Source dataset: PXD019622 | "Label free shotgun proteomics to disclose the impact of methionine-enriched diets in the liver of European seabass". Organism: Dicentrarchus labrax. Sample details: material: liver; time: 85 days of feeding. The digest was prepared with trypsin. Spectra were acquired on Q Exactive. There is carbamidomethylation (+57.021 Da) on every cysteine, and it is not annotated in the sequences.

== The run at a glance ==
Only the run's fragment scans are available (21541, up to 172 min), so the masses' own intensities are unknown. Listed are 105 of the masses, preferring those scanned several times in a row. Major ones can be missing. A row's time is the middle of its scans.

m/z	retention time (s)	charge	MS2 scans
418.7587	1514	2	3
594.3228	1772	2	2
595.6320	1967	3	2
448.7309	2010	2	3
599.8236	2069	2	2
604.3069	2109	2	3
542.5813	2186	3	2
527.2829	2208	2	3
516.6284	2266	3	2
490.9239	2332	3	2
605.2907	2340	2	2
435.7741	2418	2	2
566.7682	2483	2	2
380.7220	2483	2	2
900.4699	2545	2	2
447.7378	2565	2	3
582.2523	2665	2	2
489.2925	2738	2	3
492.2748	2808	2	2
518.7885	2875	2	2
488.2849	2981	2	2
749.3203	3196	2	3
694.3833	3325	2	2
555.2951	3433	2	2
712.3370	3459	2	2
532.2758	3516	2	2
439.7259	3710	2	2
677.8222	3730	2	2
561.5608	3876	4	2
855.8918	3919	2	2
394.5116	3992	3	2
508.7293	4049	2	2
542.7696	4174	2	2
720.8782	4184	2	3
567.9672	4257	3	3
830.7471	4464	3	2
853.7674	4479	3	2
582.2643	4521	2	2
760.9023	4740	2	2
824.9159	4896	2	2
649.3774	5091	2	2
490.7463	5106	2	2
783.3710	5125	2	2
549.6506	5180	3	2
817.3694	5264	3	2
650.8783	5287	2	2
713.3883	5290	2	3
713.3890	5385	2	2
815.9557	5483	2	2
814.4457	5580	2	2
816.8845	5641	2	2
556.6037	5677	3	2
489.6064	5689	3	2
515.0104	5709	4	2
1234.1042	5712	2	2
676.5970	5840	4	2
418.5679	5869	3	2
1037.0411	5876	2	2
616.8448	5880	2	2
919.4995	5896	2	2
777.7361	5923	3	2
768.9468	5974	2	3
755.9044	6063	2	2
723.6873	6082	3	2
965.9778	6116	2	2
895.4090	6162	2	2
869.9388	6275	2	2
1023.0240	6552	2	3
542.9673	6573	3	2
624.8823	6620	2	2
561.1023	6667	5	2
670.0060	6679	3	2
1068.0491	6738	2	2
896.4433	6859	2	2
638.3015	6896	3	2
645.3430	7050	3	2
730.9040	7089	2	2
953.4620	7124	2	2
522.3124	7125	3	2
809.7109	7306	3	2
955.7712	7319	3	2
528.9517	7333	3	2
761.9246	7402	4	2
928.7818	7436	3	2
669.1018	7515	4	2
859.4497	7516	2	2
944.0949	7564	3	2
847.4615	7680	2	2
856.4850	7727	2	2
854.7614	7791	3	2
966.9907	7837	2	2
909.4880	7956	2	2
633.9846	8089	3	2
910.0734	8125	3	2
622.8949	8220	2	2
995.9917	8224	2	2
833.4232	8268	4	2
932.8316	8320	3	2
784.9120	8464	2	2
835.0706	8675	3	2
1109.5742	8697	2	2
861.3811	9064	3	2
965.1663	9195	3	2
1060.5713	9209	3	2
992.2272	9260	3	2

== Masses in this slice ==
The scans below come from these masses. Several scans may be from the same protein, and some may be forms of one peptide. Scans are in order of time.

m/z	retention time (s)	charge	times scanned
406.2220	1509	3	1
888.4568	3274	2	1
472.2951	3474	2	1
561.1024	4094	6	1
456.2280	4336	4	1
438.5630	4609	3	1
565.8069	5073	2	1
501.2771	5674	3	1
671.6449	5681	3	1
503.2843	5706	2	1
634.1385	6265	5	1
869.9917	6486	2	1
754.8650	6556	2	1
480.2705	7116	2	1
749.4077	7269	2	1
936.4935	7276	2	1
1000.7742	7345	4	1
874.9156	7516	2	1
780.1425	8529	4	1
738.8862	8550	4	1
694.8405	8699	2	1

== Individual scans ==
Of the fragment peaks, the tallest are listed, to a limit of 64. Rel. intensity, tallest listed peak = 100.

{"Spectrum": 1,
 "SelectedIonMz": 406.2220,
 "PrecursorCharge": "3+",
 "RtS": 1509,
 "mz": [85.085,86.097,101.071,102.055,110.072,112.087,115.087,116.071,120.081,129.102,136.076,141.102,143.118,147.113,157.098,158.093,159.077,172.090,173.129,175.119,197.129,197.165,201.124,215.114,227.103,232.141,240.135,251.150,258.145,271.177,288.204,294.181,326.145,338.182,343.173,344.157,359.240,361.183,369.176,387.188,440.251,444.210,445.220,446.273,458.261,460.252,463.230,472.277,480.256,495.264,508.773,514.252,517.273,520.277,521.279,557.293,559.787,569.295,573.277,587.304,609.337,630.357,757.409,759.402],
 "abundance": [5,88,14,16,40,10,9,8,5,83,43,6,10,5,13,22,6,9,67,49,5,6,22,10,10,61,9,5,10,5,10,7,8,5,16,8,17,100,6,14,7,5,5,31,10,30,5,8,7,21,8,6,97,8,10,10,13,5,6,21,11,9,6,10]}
Top hit: TVKEELGVEGR
Chance of being right: 99%
Fragment matches: immonium L/I at 86.097 | immonium E at 102.055 | immonium R-NH3 at 112.087 | internal-GV-CO at 129.102 | internal-GV at 157.098 | y1-NH3 at 158.093 | y3-H2O^2 at 172.090 | a2 at 173.129 | y1 at 175.119 | b2 at 201.124 | y2-NH3 at 215.114 | y2 at 232.141 | internal-KE-H2O at 240.135 | internal-KE at 258.145 | y3-H2O at 343.173 | y3-NH3 at 344.157 | y3 at 361.183 | internal-KEE-H2O at 369.176 | internal-KEE at 387.188 | b4-H2O at 440.251 | b4 at 458.261 | y4 at 460.252 | y9^2 at 508.773 | y5 at 517.273 | b5-H2O at 569.295 | b5 at 587.304 | y6 at 630.357 | b7 at 757.409 | y7 at 759.402

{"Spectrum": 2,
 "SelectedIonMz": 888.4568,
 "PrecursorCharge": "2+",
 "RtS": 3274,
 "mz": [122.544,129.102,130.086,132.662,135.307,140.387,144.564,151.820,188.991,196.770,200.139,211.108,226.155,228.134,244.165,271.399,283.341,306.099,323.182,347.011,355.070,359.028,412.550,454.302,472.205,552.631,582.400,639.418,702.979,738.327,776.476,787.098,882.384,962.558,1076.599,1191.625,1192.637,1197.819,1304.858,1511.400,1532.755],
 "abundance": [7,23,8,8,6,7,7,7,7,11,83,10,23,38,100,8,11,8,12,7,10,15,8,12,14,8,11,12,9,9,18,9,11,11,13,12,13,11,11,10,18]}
Top hit: NIEDLDNWHGKPIPK
Chance of being right: 99%
Fragment matches: y1-H2O at 129.102 | y1-NH3 at 130.086 | a2 at 200.139 | b2-NH3 at 211.108 | y2-H2O at 226.155 | b2 at 228.134 | y2 at 244.165 | internal-HGK at 323.182 | y4 at 454.302 | b4 at 472.205 | y5 at 582.400 | y6 at 639.418 | y7 at 776.476 | y8 at 962.558 | y9 at 1076.599 | y10 at 1191.625 | y10 isotope at 1192.637 | b13 at 1532.755

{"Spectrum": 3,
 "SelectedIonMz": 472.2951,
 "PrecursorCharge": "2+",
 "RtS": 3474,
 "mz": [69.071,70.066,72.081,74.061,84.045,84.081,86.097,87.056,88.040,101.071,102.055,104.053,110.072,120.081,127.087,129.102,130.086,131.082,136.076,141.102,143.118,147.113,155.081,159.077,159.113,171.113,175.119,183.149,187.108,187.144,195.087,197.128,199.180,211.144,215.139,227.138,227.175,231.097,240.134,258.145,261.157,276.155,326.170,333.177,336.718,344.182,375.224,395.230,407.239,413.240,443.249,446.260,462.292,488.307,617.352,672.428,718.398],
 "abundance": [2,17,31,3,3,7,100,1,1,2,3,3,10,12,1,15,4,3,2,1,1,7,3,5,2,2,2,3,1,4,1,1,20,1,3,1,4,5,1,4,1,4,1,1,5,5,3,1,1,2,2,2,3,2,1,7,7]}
Top hit: SAIPITTLK
Chance of being right: 95%
Fragment matches: immonium P at 70.066 | immonium T at 74.061 | immonium K-NH3 at 84.081 | immonium L/I at 86.097 | y1-H2O at 129.102 | y1-NH3 at 130.086 | a2 at 131.082 | y1 at 147.113 | b2 at 159.077 | internal-IP-CO at 183.149 | internal-IT-CO at 187.144 | internal-IT-H2O at 197.128 | internal-IP at 211.144 | internal-IT at 215.139 | y6^2 at 336.718 | internal-PITT at 413.240 | y4 at 462.292 | y6 at 672.428

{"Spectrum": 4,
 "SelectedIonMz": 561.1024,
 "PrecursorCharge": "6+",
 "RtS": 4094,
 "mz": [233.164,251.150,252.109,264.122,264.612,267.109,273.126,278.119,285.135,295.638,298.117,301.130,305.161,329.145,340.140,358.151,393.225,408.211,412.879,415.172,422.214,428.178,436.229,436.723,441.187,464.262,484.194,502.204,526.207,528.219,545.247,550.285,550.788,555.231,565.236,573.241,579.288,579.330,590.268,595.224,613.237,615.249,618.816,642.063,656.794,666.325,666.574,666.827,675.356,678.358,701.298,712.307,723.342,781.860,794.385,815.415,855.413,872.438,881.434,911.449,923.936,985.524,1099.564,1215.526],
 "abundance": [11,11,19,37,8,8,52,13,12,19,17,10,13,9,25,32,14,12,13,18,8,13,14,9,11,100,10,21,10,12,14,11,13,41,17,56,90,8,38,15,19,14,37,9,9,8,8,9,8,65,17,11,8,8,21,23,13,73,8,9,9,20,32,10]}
Top hit: GYHGSAQPSNEHFKELDDIHNIGHVDAAFR
Chance of being right: 99%
Fragment matches: internal-IH at 251.150 | internal-HN at 252.109 | internal-EH at 267.109 | b6-H2O^2 at 278.119 | internal-HF at 285.135 | internal-YH at 301.130 | y2-NH3 at 305.161 | b3-H2O at 340.140 | b3 at 358.151 | y3 at 393.225 | y7^2 at 408.211 | y11^3 at 412.879 | b4 at 415.172 | internal-HNIG at 422.214 | internal-PSNE at 428.178 | y8^2 at 436.723 | y4 at 464.262 | b5-H2O at 484.194 | b5 at 502.204 | internal-NEHF at 528.219 | a6 at 545.247 | y10^2 at 550.285 | y10^2 isotope at 550.788 | b6-H2O at 555.231 | internal-PSNEH at 565.236 | b6 at 573.241 | y5 at 579.288 | y11^2 at 618.816 | y12^2 at 675.356 | y6 at 678.358 | b7 at 701.298 | internal-PSNEHF at 712.307 | y7 at 815.415 | y22^3 at 855.413 | y8 at 872.438 | y16^2 at 911.449 | y9 at 985.524 | y10 at 1099.564

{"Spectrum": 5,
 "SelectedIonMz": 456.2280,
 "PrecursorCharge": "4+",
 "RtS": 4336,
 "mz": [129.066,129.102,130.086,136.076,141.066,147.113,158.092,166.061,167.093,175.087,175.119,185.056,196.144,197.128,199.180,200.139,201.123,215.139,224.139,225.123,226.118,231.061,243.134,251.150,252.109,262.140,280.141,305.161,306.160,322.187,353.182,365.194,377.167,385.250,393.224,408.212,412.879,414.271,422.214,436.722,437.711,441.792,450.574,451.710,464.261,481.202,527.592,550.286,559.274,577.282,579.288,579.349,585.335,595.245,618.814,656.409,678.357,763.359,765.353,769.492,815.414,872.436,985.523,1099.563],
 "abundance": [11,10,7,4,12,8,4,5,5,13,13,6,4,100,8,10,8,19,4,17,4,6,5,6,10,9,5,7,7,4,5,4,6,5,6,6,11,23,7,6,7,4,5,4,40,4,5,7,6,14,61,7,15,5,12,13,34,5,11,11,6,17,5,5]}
Relative to scan 4, this peptide measures about 1539.69 Da lighter. The peaks in common include that scan's y7^2, y8, y8^2, y9, y10, y10^2, y11^2 and y11^3.
Top hit: ELDDIHNIGHVDAAFR
Chance of being right: 99%
Fragment matches: y1-NH3 at 158.092 | y1 at 175.119 | a2 at 215.139 | b2-H2O at 225.123 | internal-DD at 231.061 | b2 at 243.134 | internal-IH at 251.150 | internal-HN at 252.109 | y2-NH3 at 305.161 | y2 at 322.187 | internal-IHN at 365.194 | y3 at 393.224 | y7^2 at 408.212 | y11^3 at 412.879 | internal-HNIG at 422.214 | y8^2 at 436.722 | y12^3 at 450.574 | y4 at 464.261 | internal-DDIH at 481.202 | y10^2 at 550.286 | y5 at 579.288 | y11^2 at 618.814 | y6 at 678.357 | y7 at 815.414 | y8 at 872.436 | y9 at 985.523 | y10 at 1099.563

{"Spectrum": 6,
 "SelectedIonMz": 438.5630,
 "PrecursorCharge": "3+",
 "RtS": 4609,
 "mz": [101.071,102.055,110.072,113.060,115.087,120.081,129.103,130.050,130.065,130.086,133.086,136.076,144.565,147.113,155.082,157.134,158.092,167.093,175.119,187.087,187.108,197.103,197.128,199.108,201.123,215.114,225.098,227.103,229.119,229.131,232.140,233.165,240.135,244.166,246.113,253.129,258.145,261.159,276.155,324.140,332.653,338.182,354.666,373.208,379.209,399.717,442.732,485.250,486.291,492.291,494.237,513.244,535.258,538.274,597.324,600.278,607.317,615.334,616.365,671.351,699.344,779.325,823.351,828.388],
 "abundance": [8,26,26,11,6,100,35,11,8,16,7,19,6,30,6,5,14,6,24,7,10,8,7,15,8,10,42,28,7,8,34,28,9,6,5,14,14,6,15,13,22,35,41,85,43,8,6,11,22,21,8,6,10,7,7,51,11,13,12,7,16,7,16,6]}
Top hit: SHLFDVELPEK
Chance of being right: 99%
Fragment matches: immonium E at 102.055 | immonium H at 110.072 | immonium F at 120.081 | y1-H2O at 129.103 | y1-NH3 at 130.086 | y1 at 147.113 | y3^2 at 187.108 | a2 at 197.103 | internal-PE-CO at 199.108 | internal-VE-CO at 201.123 | b2 at 225.098 | internal-PE at 227.103 | internal-VE at 229.119 | internal-LF-CO at 233.165 | y2-H2O at 258.145 | internal-LF at 261.159 | y2 at 276.155 | b3 at 338.182 | y3 at 373.208 | b4 at 485.250 | y4 at 486.291 | internal-HLFD at 513.244 | y5-H2O at 597.324 | b5 at 600.278 | y5 at 615.334 | a6 at 671.351 | b6 at 699.344 | b7 at 828.388

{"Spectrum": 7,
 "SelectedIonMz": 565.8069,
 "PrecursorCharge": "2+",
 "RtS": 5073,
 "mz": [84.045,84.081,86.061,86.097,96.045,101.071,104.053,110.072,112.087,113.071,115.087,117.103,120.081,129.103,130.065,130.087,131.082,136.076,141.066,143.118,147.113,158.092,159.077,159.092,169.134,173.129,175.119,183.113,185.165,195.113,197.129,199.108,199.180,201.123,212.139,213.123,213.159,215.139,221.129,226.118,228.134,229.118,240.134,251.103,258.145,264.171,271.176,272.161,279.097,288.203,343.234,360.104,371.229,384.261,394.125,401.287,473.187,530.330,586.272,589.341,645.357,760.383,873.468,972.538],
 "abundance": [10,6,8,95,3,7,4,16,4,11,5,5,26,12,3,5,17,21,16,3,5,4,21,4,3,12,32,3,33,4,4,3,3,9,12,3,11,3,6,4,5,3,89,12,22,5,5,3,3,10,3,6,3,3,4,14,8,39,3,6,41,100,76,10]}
Top hit: GTVLDDELLR
Chance of being right: 99%
Fragment matches: immonium E-H2O at 84.045 | immonium L/I at 86.097 | immonium R-NH3 at 112.087 | a2 at 131.082 | b2-H2O at 141.066 | y1-NH3 at 158.092 | b2 at 159.077 | internal-TV-CO at 173.129 | y1 at 175.119 | internal-TV-H2O at 183.113 | internal-VL-CO at 185.165 | internal-TV at 201.123 | internal-VL at 213.159 | internal-LD at 229.118 | b3-H2O at 240.134 | b3 at 258.145 | y2-NH3 at 271.176 | y2 at 288.203 | a4 at 343.234 | internal-DDE at 360.104 | b4 at 371.229 | y3-NH3 at 384.261 | y3 at 401.287 | internal-LDDE at 473.187 | y4 at 530.330 | y5 at 645.357 | y6 at 760.383 | y7 at 873.468 | y8 at 972.538

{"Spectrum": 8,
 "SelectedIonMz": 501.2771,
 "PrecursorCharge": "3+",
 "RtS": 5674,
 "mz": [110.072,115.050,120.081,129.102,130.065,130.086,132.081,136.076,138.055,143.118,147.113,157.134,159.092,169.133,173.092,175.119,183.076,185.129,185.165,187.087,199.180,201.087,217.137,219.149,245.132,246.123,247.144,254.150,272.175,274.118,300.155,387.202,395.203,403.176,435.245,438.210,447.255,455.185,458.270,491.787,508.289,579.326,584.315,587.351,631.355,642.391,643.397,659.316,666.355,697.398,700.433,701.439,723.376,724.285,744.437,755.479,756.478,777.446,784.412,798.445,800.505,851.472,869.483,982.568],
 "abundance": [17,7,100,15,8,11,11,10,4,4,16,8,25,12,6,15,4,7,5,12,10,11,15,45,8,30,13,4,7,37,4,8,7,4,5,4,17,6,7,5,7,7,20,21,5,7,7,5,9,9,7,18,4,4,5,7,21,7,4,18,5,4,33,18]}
Top hit: VFSWLATLHGGSVK
Chance of being right: 99%
Fragment matches: immonium H at 110.072 | internal-GG at 115.050 | immonium F at 120.081 | y1-H2O at 129.102 | y1-NH3 at 130.086 | y1 at 147.113 | internal-LA-CO at 157.134 | immonium W at 159.092 | internal-AT at 173.092 | internal-LA at 185.129 | a2 at 219.149 | internal-SW-CO at 246.123 | b2 at 247.144 | internal-SW at 274.118 | internal-SWL at 387.202 | y9^2 at 435.245 | y5 at 447.255 | y10^2 at 491.787 | y6 at 584.315 | y7 at 697.398 | y8 at 798.445 | y9-H2O at 851.472 | y9 at 869.483 | y10 at 982.568

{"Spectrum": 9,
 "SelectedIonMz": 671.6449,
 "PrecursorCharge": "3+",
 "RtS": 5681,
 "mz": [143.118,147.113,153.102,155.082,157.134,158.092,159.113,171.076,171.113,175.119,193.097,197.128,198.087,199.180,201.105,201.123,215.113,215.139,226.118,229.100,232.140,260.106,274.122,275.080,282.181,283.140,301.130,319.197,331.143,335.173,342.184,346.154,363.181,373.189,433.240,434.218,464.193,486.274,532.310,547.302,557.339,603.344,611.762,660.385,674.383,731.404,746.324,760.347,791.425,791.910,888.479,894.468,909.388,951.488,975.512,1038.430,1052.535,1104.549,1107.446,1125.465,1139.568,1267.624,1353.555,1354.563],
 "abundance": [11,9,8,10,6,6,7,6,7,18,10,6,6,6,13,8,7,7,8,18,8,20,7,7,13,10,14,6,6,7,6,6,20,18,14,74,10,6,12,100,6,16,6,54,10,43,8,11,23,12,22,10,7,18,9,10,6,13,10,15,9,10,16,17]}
Top hit: GPQYYHYESPMILAMGR
Chance of being right: 90%
Fragment matches: b2 at 155.082 | y1-NH3 at 158.092 | y1 at 175.119 | internal-PM-CO at 201.105 | y2-NH3 at 215.113 | internal-PQ at 226.118 | internal-PM at 229.100 | y2 at 232.140 | internal-AMG at 260.106 | b3 at 283.140 | internal-YH at 301.130 | internal-PMI at 342.184 | y3-NH3 at 346.154 | y3 at 363.181 | internal-LAMG at 373.189 | y4 at 434.218 | internal-YYH at 464.193 | y5 at 547.302 | b10^2 at 611.762 | y6 at 660.385 | b6 at 746.324 | y7 at 791.425 | y8 at 888.479 | b7 at 909.388 | y9 at 975.512 | b8 at 1038.430 | y10 at 1104.549 | b9-H2O at 1107.446 | b9 at 1125.465 | y11 at 1267.624 | b11 at 1353.555 | b11 isotope at 1354.563

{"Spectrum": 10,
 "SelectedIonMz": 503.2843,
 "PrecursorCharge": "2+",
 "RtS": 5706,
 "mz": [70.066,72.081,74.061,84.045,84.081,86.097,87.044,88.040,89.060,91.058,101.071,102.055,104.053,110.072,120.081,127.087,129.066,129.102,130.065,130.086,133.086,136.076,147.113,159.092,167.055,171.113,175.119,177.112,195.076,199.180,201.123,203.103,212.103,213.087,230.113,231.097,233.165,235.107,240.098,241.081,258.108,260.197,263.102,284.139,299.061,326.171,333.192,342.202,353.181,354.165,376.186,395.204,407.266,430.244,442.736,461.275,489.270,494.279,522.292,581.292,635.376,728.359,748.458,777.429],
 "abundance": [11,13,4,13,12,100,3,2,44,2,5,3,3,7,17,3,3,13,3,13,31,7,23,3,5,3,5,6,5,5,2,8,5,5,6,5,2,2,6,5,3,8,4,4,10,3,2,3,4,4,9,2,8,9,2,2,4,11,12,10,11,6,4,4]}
Top hit: QEIIDFIK
Chance of being right: 99%
Fragment matches: immonium E-H2O at 84.045 | immonium K-NH3 at 84.081 | immonium L/I at 86.097 | immonium D at 88.040 | a1 at 101.071 | immonium E at 102.055 | immonium F at 120.081 | y1-H2O at 129.102 | y1-NH3 at 130.086 | y1 at 147.113 | a2 at 230.113 | internal-DF-CO at 235.107 | b2-H2O at 240.098 | b2-NH3 at 241.081 | b2 at 258.108 | y2 at 260.197 | internal-DF at 263.102 | internal-IID at 342.202 | b3-H2O at 353.181 | b3-NH3 at 354.165 | internal-IDF at 376.186 | y3 at 407.266 | internal-IIDF at 489.270 | prec-H2O^2 at 494.279 | y4 at 522.292 | b5-H2O at 581.292 | y5 at 635.376 | b6-H2O at 728.359 | y6 at 748.458

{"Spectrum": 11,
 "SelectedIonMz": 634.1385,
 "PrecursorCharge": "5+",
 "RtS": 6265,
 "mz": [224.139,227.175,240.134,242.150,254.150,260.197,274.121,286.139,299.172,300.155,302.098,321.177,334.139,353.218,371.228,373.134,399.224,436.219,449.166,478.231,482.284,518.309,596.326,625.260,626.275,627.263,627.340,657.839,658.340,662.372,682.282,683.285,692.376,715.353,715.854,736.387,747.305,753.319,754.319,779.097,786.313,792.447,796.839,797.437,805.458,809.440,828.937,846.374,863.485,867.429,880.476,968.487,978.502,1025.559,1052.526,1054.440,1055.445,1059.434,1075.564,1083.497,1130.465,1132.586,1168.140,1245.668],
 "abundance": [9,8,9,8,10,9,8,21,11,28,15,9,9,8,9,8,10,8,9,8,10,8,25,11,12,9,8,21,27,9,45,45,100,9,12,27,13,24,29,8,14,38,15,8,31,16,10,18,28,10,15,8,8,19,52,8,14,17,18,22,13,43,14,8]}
Top hit: SIFGEDALANVSIEKPIHLGPDAPVNGHIR
Chance of being right: 90%
Fragment matches: y4 at 482.284 | y5 at 596.326 | y7 at 792.447 | y8 at 863.485 | y9 at 978.502 | y19^2 at 1025.559 | y10 at 1075.564 | y11 at 1132.586 | y12 at 1245.668

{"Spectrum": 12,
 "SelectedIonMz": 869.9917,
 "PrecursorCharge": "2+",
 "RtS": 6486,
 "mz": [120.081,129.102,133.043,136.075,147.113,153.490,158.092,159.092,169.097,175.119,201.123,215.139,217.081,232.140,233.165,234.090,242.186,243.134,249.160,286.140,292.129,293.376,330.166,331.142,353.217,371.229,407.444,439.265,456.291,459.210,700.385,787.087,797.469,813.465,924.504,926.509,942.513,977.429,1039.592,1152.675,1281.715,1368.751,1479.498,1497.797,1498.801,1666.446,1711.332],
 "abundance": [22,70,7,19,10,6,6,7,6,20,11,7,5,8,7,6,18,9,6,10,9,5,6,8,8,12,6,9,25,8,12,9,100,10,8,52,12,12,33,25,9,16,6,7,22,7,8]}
Top hit: LKESELLEPLMPAIR
Chance of being right: 99%
Fragment matches: y1-NH3 at 158.092 | internal-PA at 169.097 | y1 at 175.119 | internal-EL-CO at 215.139 | internal-ES at 217.081 | b2 at 242.186 | internal-EL at 243.134 | internal-SEL at 330.166 | b3-H2O at 353.217 | b3 at 371.229 | y4-NH3 at 439.265 | y4 at 456.291 | internal-ESEL at 459.210 | b6 at 700.385 | y7 at 797.469 | b7 at 813.465 | b8-H2O at 924.504 | y8 at 926.509 | b8 at 942.513 | y9 at 1039.592 | y10 at 1152.675 | y11 at 1281.715 | y12 at 1368.751 | y13 at 1497.797

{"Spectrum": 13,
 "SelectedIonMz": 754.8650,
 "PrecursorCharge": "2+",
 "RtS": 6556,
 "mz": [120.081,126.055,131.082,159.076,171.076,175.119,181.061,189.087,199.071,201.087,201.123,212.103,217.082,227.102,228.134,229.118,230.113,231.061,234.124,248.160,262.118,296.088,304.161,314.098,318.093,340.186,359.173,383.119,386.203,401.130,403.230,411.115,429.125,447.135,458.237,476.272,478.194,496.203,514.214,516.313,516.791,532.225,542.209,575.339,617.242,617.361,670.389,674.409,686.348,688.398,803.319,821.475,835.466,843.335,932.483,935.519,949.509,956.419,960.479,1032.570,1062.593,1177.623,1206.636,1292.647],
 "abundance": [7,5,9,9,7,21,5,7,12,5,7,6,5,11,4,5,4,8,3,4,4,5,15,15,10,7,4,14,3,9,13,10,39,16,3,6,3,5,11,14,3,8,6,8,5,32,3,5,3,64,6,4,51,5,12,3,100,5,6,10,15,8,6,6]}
Top hit: ESDDINFATLVER
Chance of being right: 99%
Fragment matches: immonium F at 120.081 | y1 at 175.119 | a2 at 189.087 | b2-H2O at 199.071 | internal-DI-CO at 201.123 | b2 at 217.082 | internal-IN at 228.134 | internal-DI at 229.118 | internal-DD at 231.061 | internal-NF-CO at 234.124 | internal-NF at 262.118 | y2 at 304.161 | b3-H2O at 314.098 | internal-SDD at 318.093 | y3-NH3 at 386.203 | y3 at 403.230 | b4-H2O at 429.125 | b4 at 447.135 | y4 at 516.313 | b5-H2O at 542.209 | y5 at 617.361 | y6-H2O at 670.389 | y6 at 688.398 | b7-H2O at 803.319 | y7 at 835.466 | y8-NH3 at 932.483 | y8 at 949.509 | y9 at 1062.593 | y10 at 1177.623 | y11 at 1292.647

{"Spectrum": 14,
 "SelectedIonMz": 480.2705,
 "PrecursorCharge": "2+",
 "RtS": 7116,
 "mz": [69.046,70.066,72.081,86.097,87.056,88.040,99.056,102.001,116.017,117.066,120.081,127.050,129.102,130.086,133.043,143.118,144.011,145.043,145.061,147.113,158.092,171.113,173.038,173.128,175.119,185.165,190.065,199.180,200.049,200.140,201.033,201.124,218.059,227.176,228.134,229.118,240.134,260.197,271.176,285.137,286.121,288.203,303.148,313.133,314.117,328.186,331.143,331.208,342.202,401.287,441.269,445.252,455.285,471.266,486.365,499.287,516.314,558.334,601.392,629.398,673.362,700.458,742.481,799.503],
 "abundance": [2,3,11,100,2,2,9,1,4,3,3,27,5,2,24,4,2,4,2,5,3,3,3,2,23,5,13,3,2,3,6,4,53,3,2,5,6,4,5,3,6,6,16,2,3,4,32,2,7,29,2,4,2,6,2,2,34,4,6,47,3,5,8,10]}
Top hit: CGILDILR
Chance of being right: 99%
Fragment matches: immonium L/I at 86.097 | immonium D at 88.040 | a1 at 133.043 | internal-GI-CO at 143.118 | y1-NH3 at 158.092 | internal-GI at 171.113 | y1 at 175.119 | a2 at 190.065 | internal-IL-CO at 199.180 | b2-H2O at 200.049 | internal-LD-CO at 201.124 | b2 at 218.059 | internal-IL at 227.176 | internal-LD at 229.118 | y2-NH3 at 271.176 | y2 at 288.203 | a3 at 303.148 | b3-H2O at 313.133 | b3 at 331.143 | internal-ILD at 342.202 | y3 at 401.287 | internal-ILDI at 455.285 | prec-H2O^2 at 471.266 | y4-NH3 at 499.287 | y4 at 516.314 | y5 at 629.398 | y6 at 742.481 | y7 at 799.503

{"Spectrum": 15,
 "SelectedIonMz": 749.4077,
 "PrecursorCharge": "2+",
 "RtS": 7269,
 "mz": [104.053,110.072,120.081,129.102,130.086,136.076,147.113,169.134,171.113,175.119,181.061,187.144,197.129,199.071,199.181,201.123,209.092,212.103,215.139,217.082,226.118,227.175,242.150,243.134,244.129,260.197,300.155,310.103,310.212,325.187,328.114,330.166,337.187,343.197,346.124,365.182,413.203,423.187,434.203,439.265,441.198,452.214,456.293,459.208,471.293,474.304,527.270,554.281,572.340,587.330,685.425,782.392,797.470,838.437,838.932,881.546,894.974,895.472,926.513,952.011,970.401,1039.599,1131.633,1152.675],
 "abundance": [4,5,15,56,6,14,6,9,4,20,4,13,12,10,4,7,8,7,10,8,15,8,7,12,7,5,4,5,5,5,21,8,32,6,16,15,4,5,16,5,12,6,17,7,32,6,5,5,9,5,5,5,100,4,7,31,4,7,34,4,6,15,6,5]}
Compared with scan 12, the neutral mass is about 241.17 Da lighter. The peaks in common include that scan's y1, y4, y7, y8, y9 and y10. Moved by the same mass: scan 12's b6 to 459.208 (b4 here).
Top hit: ESELLEPLMPAIR
Chance of being right: 90%
Fragment matches: immonium M at 104.053 | y1 at 175.119 | b2-H2O at 199.071 | b2 at 217.082 | b3-H2O at 328.114 | internal-SEL at 330.166 | b3 at 346.124 | y4-NH3 at 439.265 | b4-H2O at 441.198 | y4 at 456.293 | b4 at 459.208 | b5-H2O at 554.281 | y5 at 587.330 | y7 at 797.470 | y8 at 926.513 | y9 at 1039.599 | y10 at 1152.675

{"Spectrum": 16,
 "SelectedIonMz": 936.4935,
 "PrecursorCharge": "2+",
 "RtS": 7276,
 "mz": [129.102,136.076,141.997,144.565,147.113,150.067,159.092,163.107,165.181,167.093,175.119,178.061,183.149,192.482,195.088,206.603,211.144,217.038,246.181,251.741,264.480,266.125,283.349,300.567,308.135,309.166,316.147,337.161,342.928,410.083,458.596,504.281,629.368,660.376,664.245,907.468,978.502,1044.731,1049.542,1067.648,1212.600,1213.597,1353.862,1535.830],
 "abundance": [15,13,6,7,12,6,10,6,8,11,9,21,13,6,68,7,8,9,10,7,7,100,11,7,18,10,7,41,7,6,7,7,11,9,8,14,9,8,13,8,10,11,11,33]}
Top hit: GHAAPILYAAWAEAGFVK
Chance of being right: 99%
Fragment matches: y1-H2O at 129.102 | immonium Y at 136.076 | y1 at 147.113 | immonium W at 159.092 | a2 at 167.093 | internal-PI-CO at 183.149 | b2 at 195.088 | internal-PI at 211.144 | y2 at 246.181 | b3 at 266.125 | a4 at 309.166 | b4 at 337.161 | y5-NH3 at 504.281 | internal-PILYAA at 629.368 | y8 at 907.468 | y9 at 978.502 | y10 at 1049.542 | y11 at 1212.600 | y11 isotope at 1213.597 | y14 at 1535.830

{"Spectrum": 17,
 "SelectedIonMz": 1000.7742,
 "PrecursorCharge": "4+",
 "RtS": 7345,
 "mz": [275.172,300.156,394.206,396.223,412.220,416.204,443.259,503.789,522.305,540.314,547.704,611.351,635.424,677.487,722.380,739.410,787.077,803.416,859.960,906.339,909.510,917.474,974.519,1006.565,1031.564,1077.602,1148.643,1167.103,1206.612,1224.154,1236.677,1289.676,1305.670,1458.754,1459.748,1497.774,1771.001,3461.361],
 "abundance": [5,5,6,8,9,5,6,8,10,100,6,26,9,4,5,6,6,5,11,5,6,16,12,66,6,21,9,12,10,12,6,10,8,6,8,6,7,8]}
Top hit: KLPAPKPEPTMGTGEALDILTGDLMTSSAAPAVQAPPAQK
Chance of being right: 90%
Fragment matches: y2 at 275.172 | internal-ALD at 300.156 | internal-QAPP at 394.206 | internal-PAVQ at 396.223 | y4 at 443.259 | y10^2 at 503.789 | y5 at 540.314 | y6 at 611.351 | b6 at 635.424 | y7-NH3 at 722.380 | y7 at 739.410 | b16^2 at 803.416 | b17^2 at 859.960 | y9 at 909.510 | b18^2 at 917.474 | y10 at 1006.565 | y11 at 1077.602 | y12 at 1148.643 | b23^2 at 1167.103 | y14-NH3 at 1305.670 | b30^2 at 1497.774

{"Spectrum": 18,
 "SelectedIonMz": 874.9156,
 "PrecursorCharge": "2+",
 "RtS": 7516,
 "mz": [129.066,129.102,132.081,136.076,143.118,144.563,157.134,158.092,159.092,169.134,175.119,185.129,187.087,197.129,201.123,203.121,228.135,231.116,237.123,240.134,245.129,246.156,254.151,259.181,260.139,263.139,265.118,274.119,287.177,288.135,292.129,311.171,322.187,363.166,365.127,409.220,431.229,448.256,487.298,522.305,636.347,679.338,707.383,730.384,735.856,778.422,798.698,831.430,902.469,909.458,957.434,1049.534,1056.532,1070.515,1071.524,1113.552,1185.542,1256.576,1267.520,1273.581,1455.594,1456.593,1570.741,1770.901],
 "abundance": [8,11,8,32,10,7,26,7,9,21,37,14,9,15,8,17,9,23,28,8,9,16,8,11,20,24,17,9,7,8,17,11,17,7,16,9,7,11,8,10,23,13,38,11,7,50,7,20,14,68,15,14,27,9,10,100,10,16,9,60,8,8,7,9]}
Top hit: ALSGFCGFMAANLYAR
Chance of being right: 99%
Fragment matches: immonium Y at 136.076 | a2 at 157.134 | y1-NH3 at 158.092 | y1 at 175.119 | b2 at 185.129 | internal-LS at 201.123 | internal-NL at 228.135 | y2 at 246.156 | b3-H2O at 254.151 | internal-SGF-H2O at 274.119 | internal-SGF at 292.129 | b4-H2O at 311.171 | internal-GFC at 365.127 | y3 at 409.220 | y4 at 522.305 | y5 at 636.347 | y6 at 707.383 | y7 at 778.422 | y8 at 909.458 | y9 at 1056.532 | y10 at 1113.552 | y11 at 1273.581

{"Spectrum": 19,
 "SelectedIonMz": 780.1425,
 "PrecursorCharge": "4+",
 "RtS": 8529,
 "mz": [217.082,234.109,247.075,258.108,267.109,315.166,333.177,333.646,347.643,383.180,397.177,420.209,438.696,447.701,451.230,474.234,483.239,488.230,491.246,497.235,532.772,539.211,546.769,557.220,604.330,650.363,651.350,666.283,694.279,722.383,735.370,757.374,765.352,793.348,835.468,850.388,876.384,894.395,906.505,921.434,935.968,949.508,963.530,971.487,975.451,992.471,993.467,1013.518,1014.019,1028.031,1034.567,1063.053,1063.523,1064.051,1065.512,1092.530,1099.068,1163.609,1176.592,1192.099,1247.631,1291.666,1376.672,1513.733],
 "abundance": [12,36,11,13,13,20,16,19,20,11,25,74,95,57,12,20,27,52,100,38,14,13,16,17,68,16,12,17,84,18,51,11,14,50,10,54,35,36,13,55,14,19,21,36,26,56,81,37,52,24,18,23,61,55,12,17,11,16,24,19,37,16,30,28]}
Top hit: [Gln->pyro-Glu]-QSDKDHVTVVGAGITLHEALAAADMLASEGK
Chance of being right: 99%
Fragment matches: internal-SE at 217.082 | internal-DM at 247.075 | internal-AAD at 258.108 | internal-HE at 267.109 | y3-H2O at 315.166 | y3 at 333.177 | b6^2 at 347.643 | b7^2 at 397.177 | y4 at 420.209 | b8-H2O^2 at 438.696 | b8^2 at 447.701 | internal-LHEA at 451.230 | b9-H2O^2 at 488.230 | y5 at 491.246 | b9^2 at 497.235 | b5-H2O at 539.211 | b10^2 at 546.769 | b5 at 557.220 | y6 at 604.330 | a6 at 666.283 | b6 at 694.279 | y7 at 735.370 | y15^2 at 757.374 | a7 at 765.352 | b7 at 793.348 | b8-H2O at 876.384 | b8 at 894.395 | y9 at 921.434 | b18^2 at 935.968 | b19^2 at 971.487 | b9-H2O at 975.451 | y10 at 992.471 | b9 at 993.467 | y21^2 at 1013.518 | y21^2 isotope at 1014.019 | b20^2 at 1028.031 | y22^2 at 1063.053 | b10 at 1092.530 | b22^2 at 1099.068 | y12 at 1176.592 | b24^2 at 1192.099 | y13 at 1247.631 | y14 at 1376.672 | y15 at 1513.733

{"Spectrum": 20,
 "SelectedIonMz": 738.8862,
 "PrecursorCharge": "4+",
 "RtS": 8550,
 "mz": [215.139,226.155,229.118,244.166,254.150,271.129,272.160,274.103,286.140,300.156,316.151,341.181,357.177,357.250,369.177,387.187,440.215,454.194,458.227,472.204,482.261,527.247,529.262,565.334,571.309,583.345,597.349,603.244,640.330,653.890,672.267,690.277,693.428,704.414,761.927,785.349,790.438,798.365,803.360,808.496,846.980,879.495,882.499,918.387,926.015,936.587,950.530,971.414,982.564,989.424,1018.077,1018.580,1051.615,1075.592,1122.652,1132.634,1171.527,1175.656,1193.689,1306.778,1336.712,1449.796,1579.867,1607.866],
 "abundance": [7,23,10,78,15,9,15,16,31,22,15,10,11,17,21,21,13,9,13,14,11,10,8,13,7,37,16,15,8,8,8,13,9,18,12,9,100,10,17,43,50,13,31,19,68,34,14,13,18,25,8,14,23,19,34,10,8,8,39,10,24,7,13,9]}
Top hit: ADLGDMSLDALSALGDTLAADKPKPELPK
Chance of being right: 99%
Fragment matches: internal-TL at 215.139 | y2-H2O at 226.155 | internal-DL at 229.118 | y2 at 244.166 | a3 at 272.160 | internal-GDT at 274.103 | internal-DLG at 286.140 | b3 at 300.156 | internal-SLD at 316.151 | internal-DKP at 341.181 | b4 at 357.177 | y3 at 357.250 | internal-SLDA at 387.187 | b5-H2O at 454.194 | b5 at 472.204 | y5-H2O at 565.334 | y5 at 583.345 | y11^2 at 597.349 | b6 at 603.244 | y12^2 at 653.890 | b7-H2O at 672.267 | b7 at 690.277 | y6-H2O at 693.428 | y13^2 at 704.414 | y14^2 at 761.927 | b8-H2O at 785.349 | y15^2 at 790.438 | b8 at 803.360 | y7 at 808.496 | y16^2 at 846.980 | y17^2 at 882.499 | b9 at 918.387 | y18^2 at 926.015 | y8 at 936.587 | b10-H2O at 971.414 | y19^2 at 982.564 | b10 at 989.424 | y20^2 at 1018.077 | y20^2 isotope at 1018.580 | y9 at 1051.615 | y21^2 at 1075.592 | y10 at 1122.652 | b12-H2O at 1171.527 | y23^2 at 1175.656 | y11 at 1193.689 | y12 at 1306.778 | y15 at 1579.867

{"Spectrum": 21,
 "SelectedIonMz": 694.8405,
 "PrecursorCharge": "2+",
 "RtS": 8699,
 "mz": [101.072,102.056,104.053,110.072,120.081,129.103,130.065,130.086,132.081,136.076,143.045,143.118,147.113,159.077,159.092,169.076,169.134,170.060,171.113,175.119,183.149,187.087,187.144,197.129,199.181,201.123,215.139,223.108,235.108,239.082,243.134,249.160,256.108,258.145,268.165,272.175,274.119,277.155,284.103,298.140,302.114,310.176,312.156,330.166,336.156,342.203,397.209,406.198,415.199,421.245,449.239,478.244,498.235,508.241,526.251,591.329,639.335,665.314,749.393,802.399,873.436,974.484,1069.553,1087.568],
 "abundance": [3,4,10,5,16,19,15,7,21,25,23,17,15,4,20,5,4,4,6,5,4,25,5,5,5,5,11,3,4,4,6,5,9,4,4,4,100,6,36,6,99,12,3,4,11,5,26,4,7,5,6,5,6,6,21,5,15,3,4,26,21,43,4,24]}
Top hit: DWLTAYLESYK
Chance of being right: 99%
Fragment matches: immonium E at 102.056 | y1-H2O at 129.103 | y1-NH3 at 130.086 | immonium Y at 136.076 | y1 at 147.113 | immonium W at 159.092 | internal-LT-CO at 187.144 | internal-LT-H2O at 197.129 | internal-LT at 215.139 | internal-AY at 235.108 | internal-LE at 243.134 | internal-YL-CO at 249.160 | a2 at 274.119 | internal-YL at 277.155 | b2-H2O at 284.103 | b2 at 302.114 | y2 at 310.176 | internal-LES-H2O at 312.156 | internal-LES at 330.166 | internal-TAY at 336.156 | y3 at 397.209 | internal-YLE at 406.198 | b3 at 415.199 | internal-LTAY at 449.239 | b4-H2O at 498.235 | y4-H2O at 508.241 | y4 at 526.251 | y5 at 639.335 | y6 at 802.399 | y7 at 873.436 | y8 at 974.484 | y9-H2O at 1069.553 | y9 at 1087.568

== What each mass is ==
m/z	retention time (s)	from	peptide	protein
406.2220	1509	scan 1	TVKEELGVEGR	hpxb
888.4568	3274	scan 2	NIEDLDNWHGKPIPK	tktb
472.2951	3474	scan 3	SAIPITTLK	cast
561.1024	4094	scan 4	GYHGSAQPSNEHFKELDDIHNIGHVDAAFR	hpxb
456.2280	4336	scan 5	ELDDIHNIGHVDAAFR	hpxb
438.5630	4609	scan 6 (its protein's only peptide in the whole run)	SHLFDVELPEK	Deaminated glutathione amidase (A0A8P4GPC0) (rests on one peptide)
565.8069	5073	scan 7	GTVLDDELLR	ethanolamine kinase (A0A8P4G6S4)
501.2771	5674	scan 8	VFSWLATLHGGSVK	COX1
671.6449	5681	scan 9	GPQYYHYESPMILAMGR	hpxb
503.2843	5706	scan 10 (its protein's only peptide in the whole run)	QEIIDFIK	rabggtb (rests on one peptide)
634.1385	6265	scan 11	SIFGEDALANVSIEKPIHLGPDAPVNGHIR	copb1
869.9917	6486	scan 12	LKESELLEPLMPAIR	copb1
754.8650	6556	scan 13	ESDDINFATLVER	glutamine--fructose-6-phosphate transaminase (isomerizing) (A0A8P4K3S6)
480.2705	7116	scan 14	CGILDILR	ethanolamine kinase (A0A8P4G6S4)
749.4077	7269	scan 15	ESELLEPLMPAIR	copb1
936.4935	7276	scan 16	GHAAPILYAAWAEAGFVK	tktb
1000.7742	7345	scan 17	KLPAPKPEPTMGTGEALDILTGDLMTSSAAPAVQAPPAQK	cast
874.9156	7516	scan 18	ALSGFCGFMAANLYAR	copb1
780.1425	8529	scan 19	[Gln->pyro-Glu]-QSDKDHVTVVGAGITLHEALAAADMLASEGK	tktb
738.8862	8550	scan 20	ADLGDMSLDALSALGDTLAADKPKPELPK	cast
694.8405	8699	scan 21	DWLTAYLESYK	ethanolamine kinase (A0A8P4G6S4)

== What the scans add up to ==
- Scans 1, 4, 5 and 9: 4 peptides of Hemopexin (hpxb, A0A8C4HWD1). These scans cover residues 82-111, 347-357 and 416-432 of its 449 residues.
- Scans 2, 16 and 19: 3 peptides of Transketolase (tktb, A0A8C4HB22). These scans cover residues 76-93, 253-267 and 501-531 of its 629 residues.
- Scans 3, 17 and 20: 3 peptides of Calpastatin (cast, A0A8C4INJ2). These scans cover residues 290-298, 616-655 and 716-744 of its 1242 residues.
- Scans 7, 14 and 21: 3 peptides of ethanolamine kinase (LOC127352879, A0A8P4G6S4). These scans cover residues 26-33, 120-129 and 281-291 of its 398 residues.
- Scans 11, 12, 15 and 18: 4 peptides of Coatomer subunit beta (copb1, A0A8C4H7M8). These scans cover residues 127-141 and 883-928 of its 953 residues.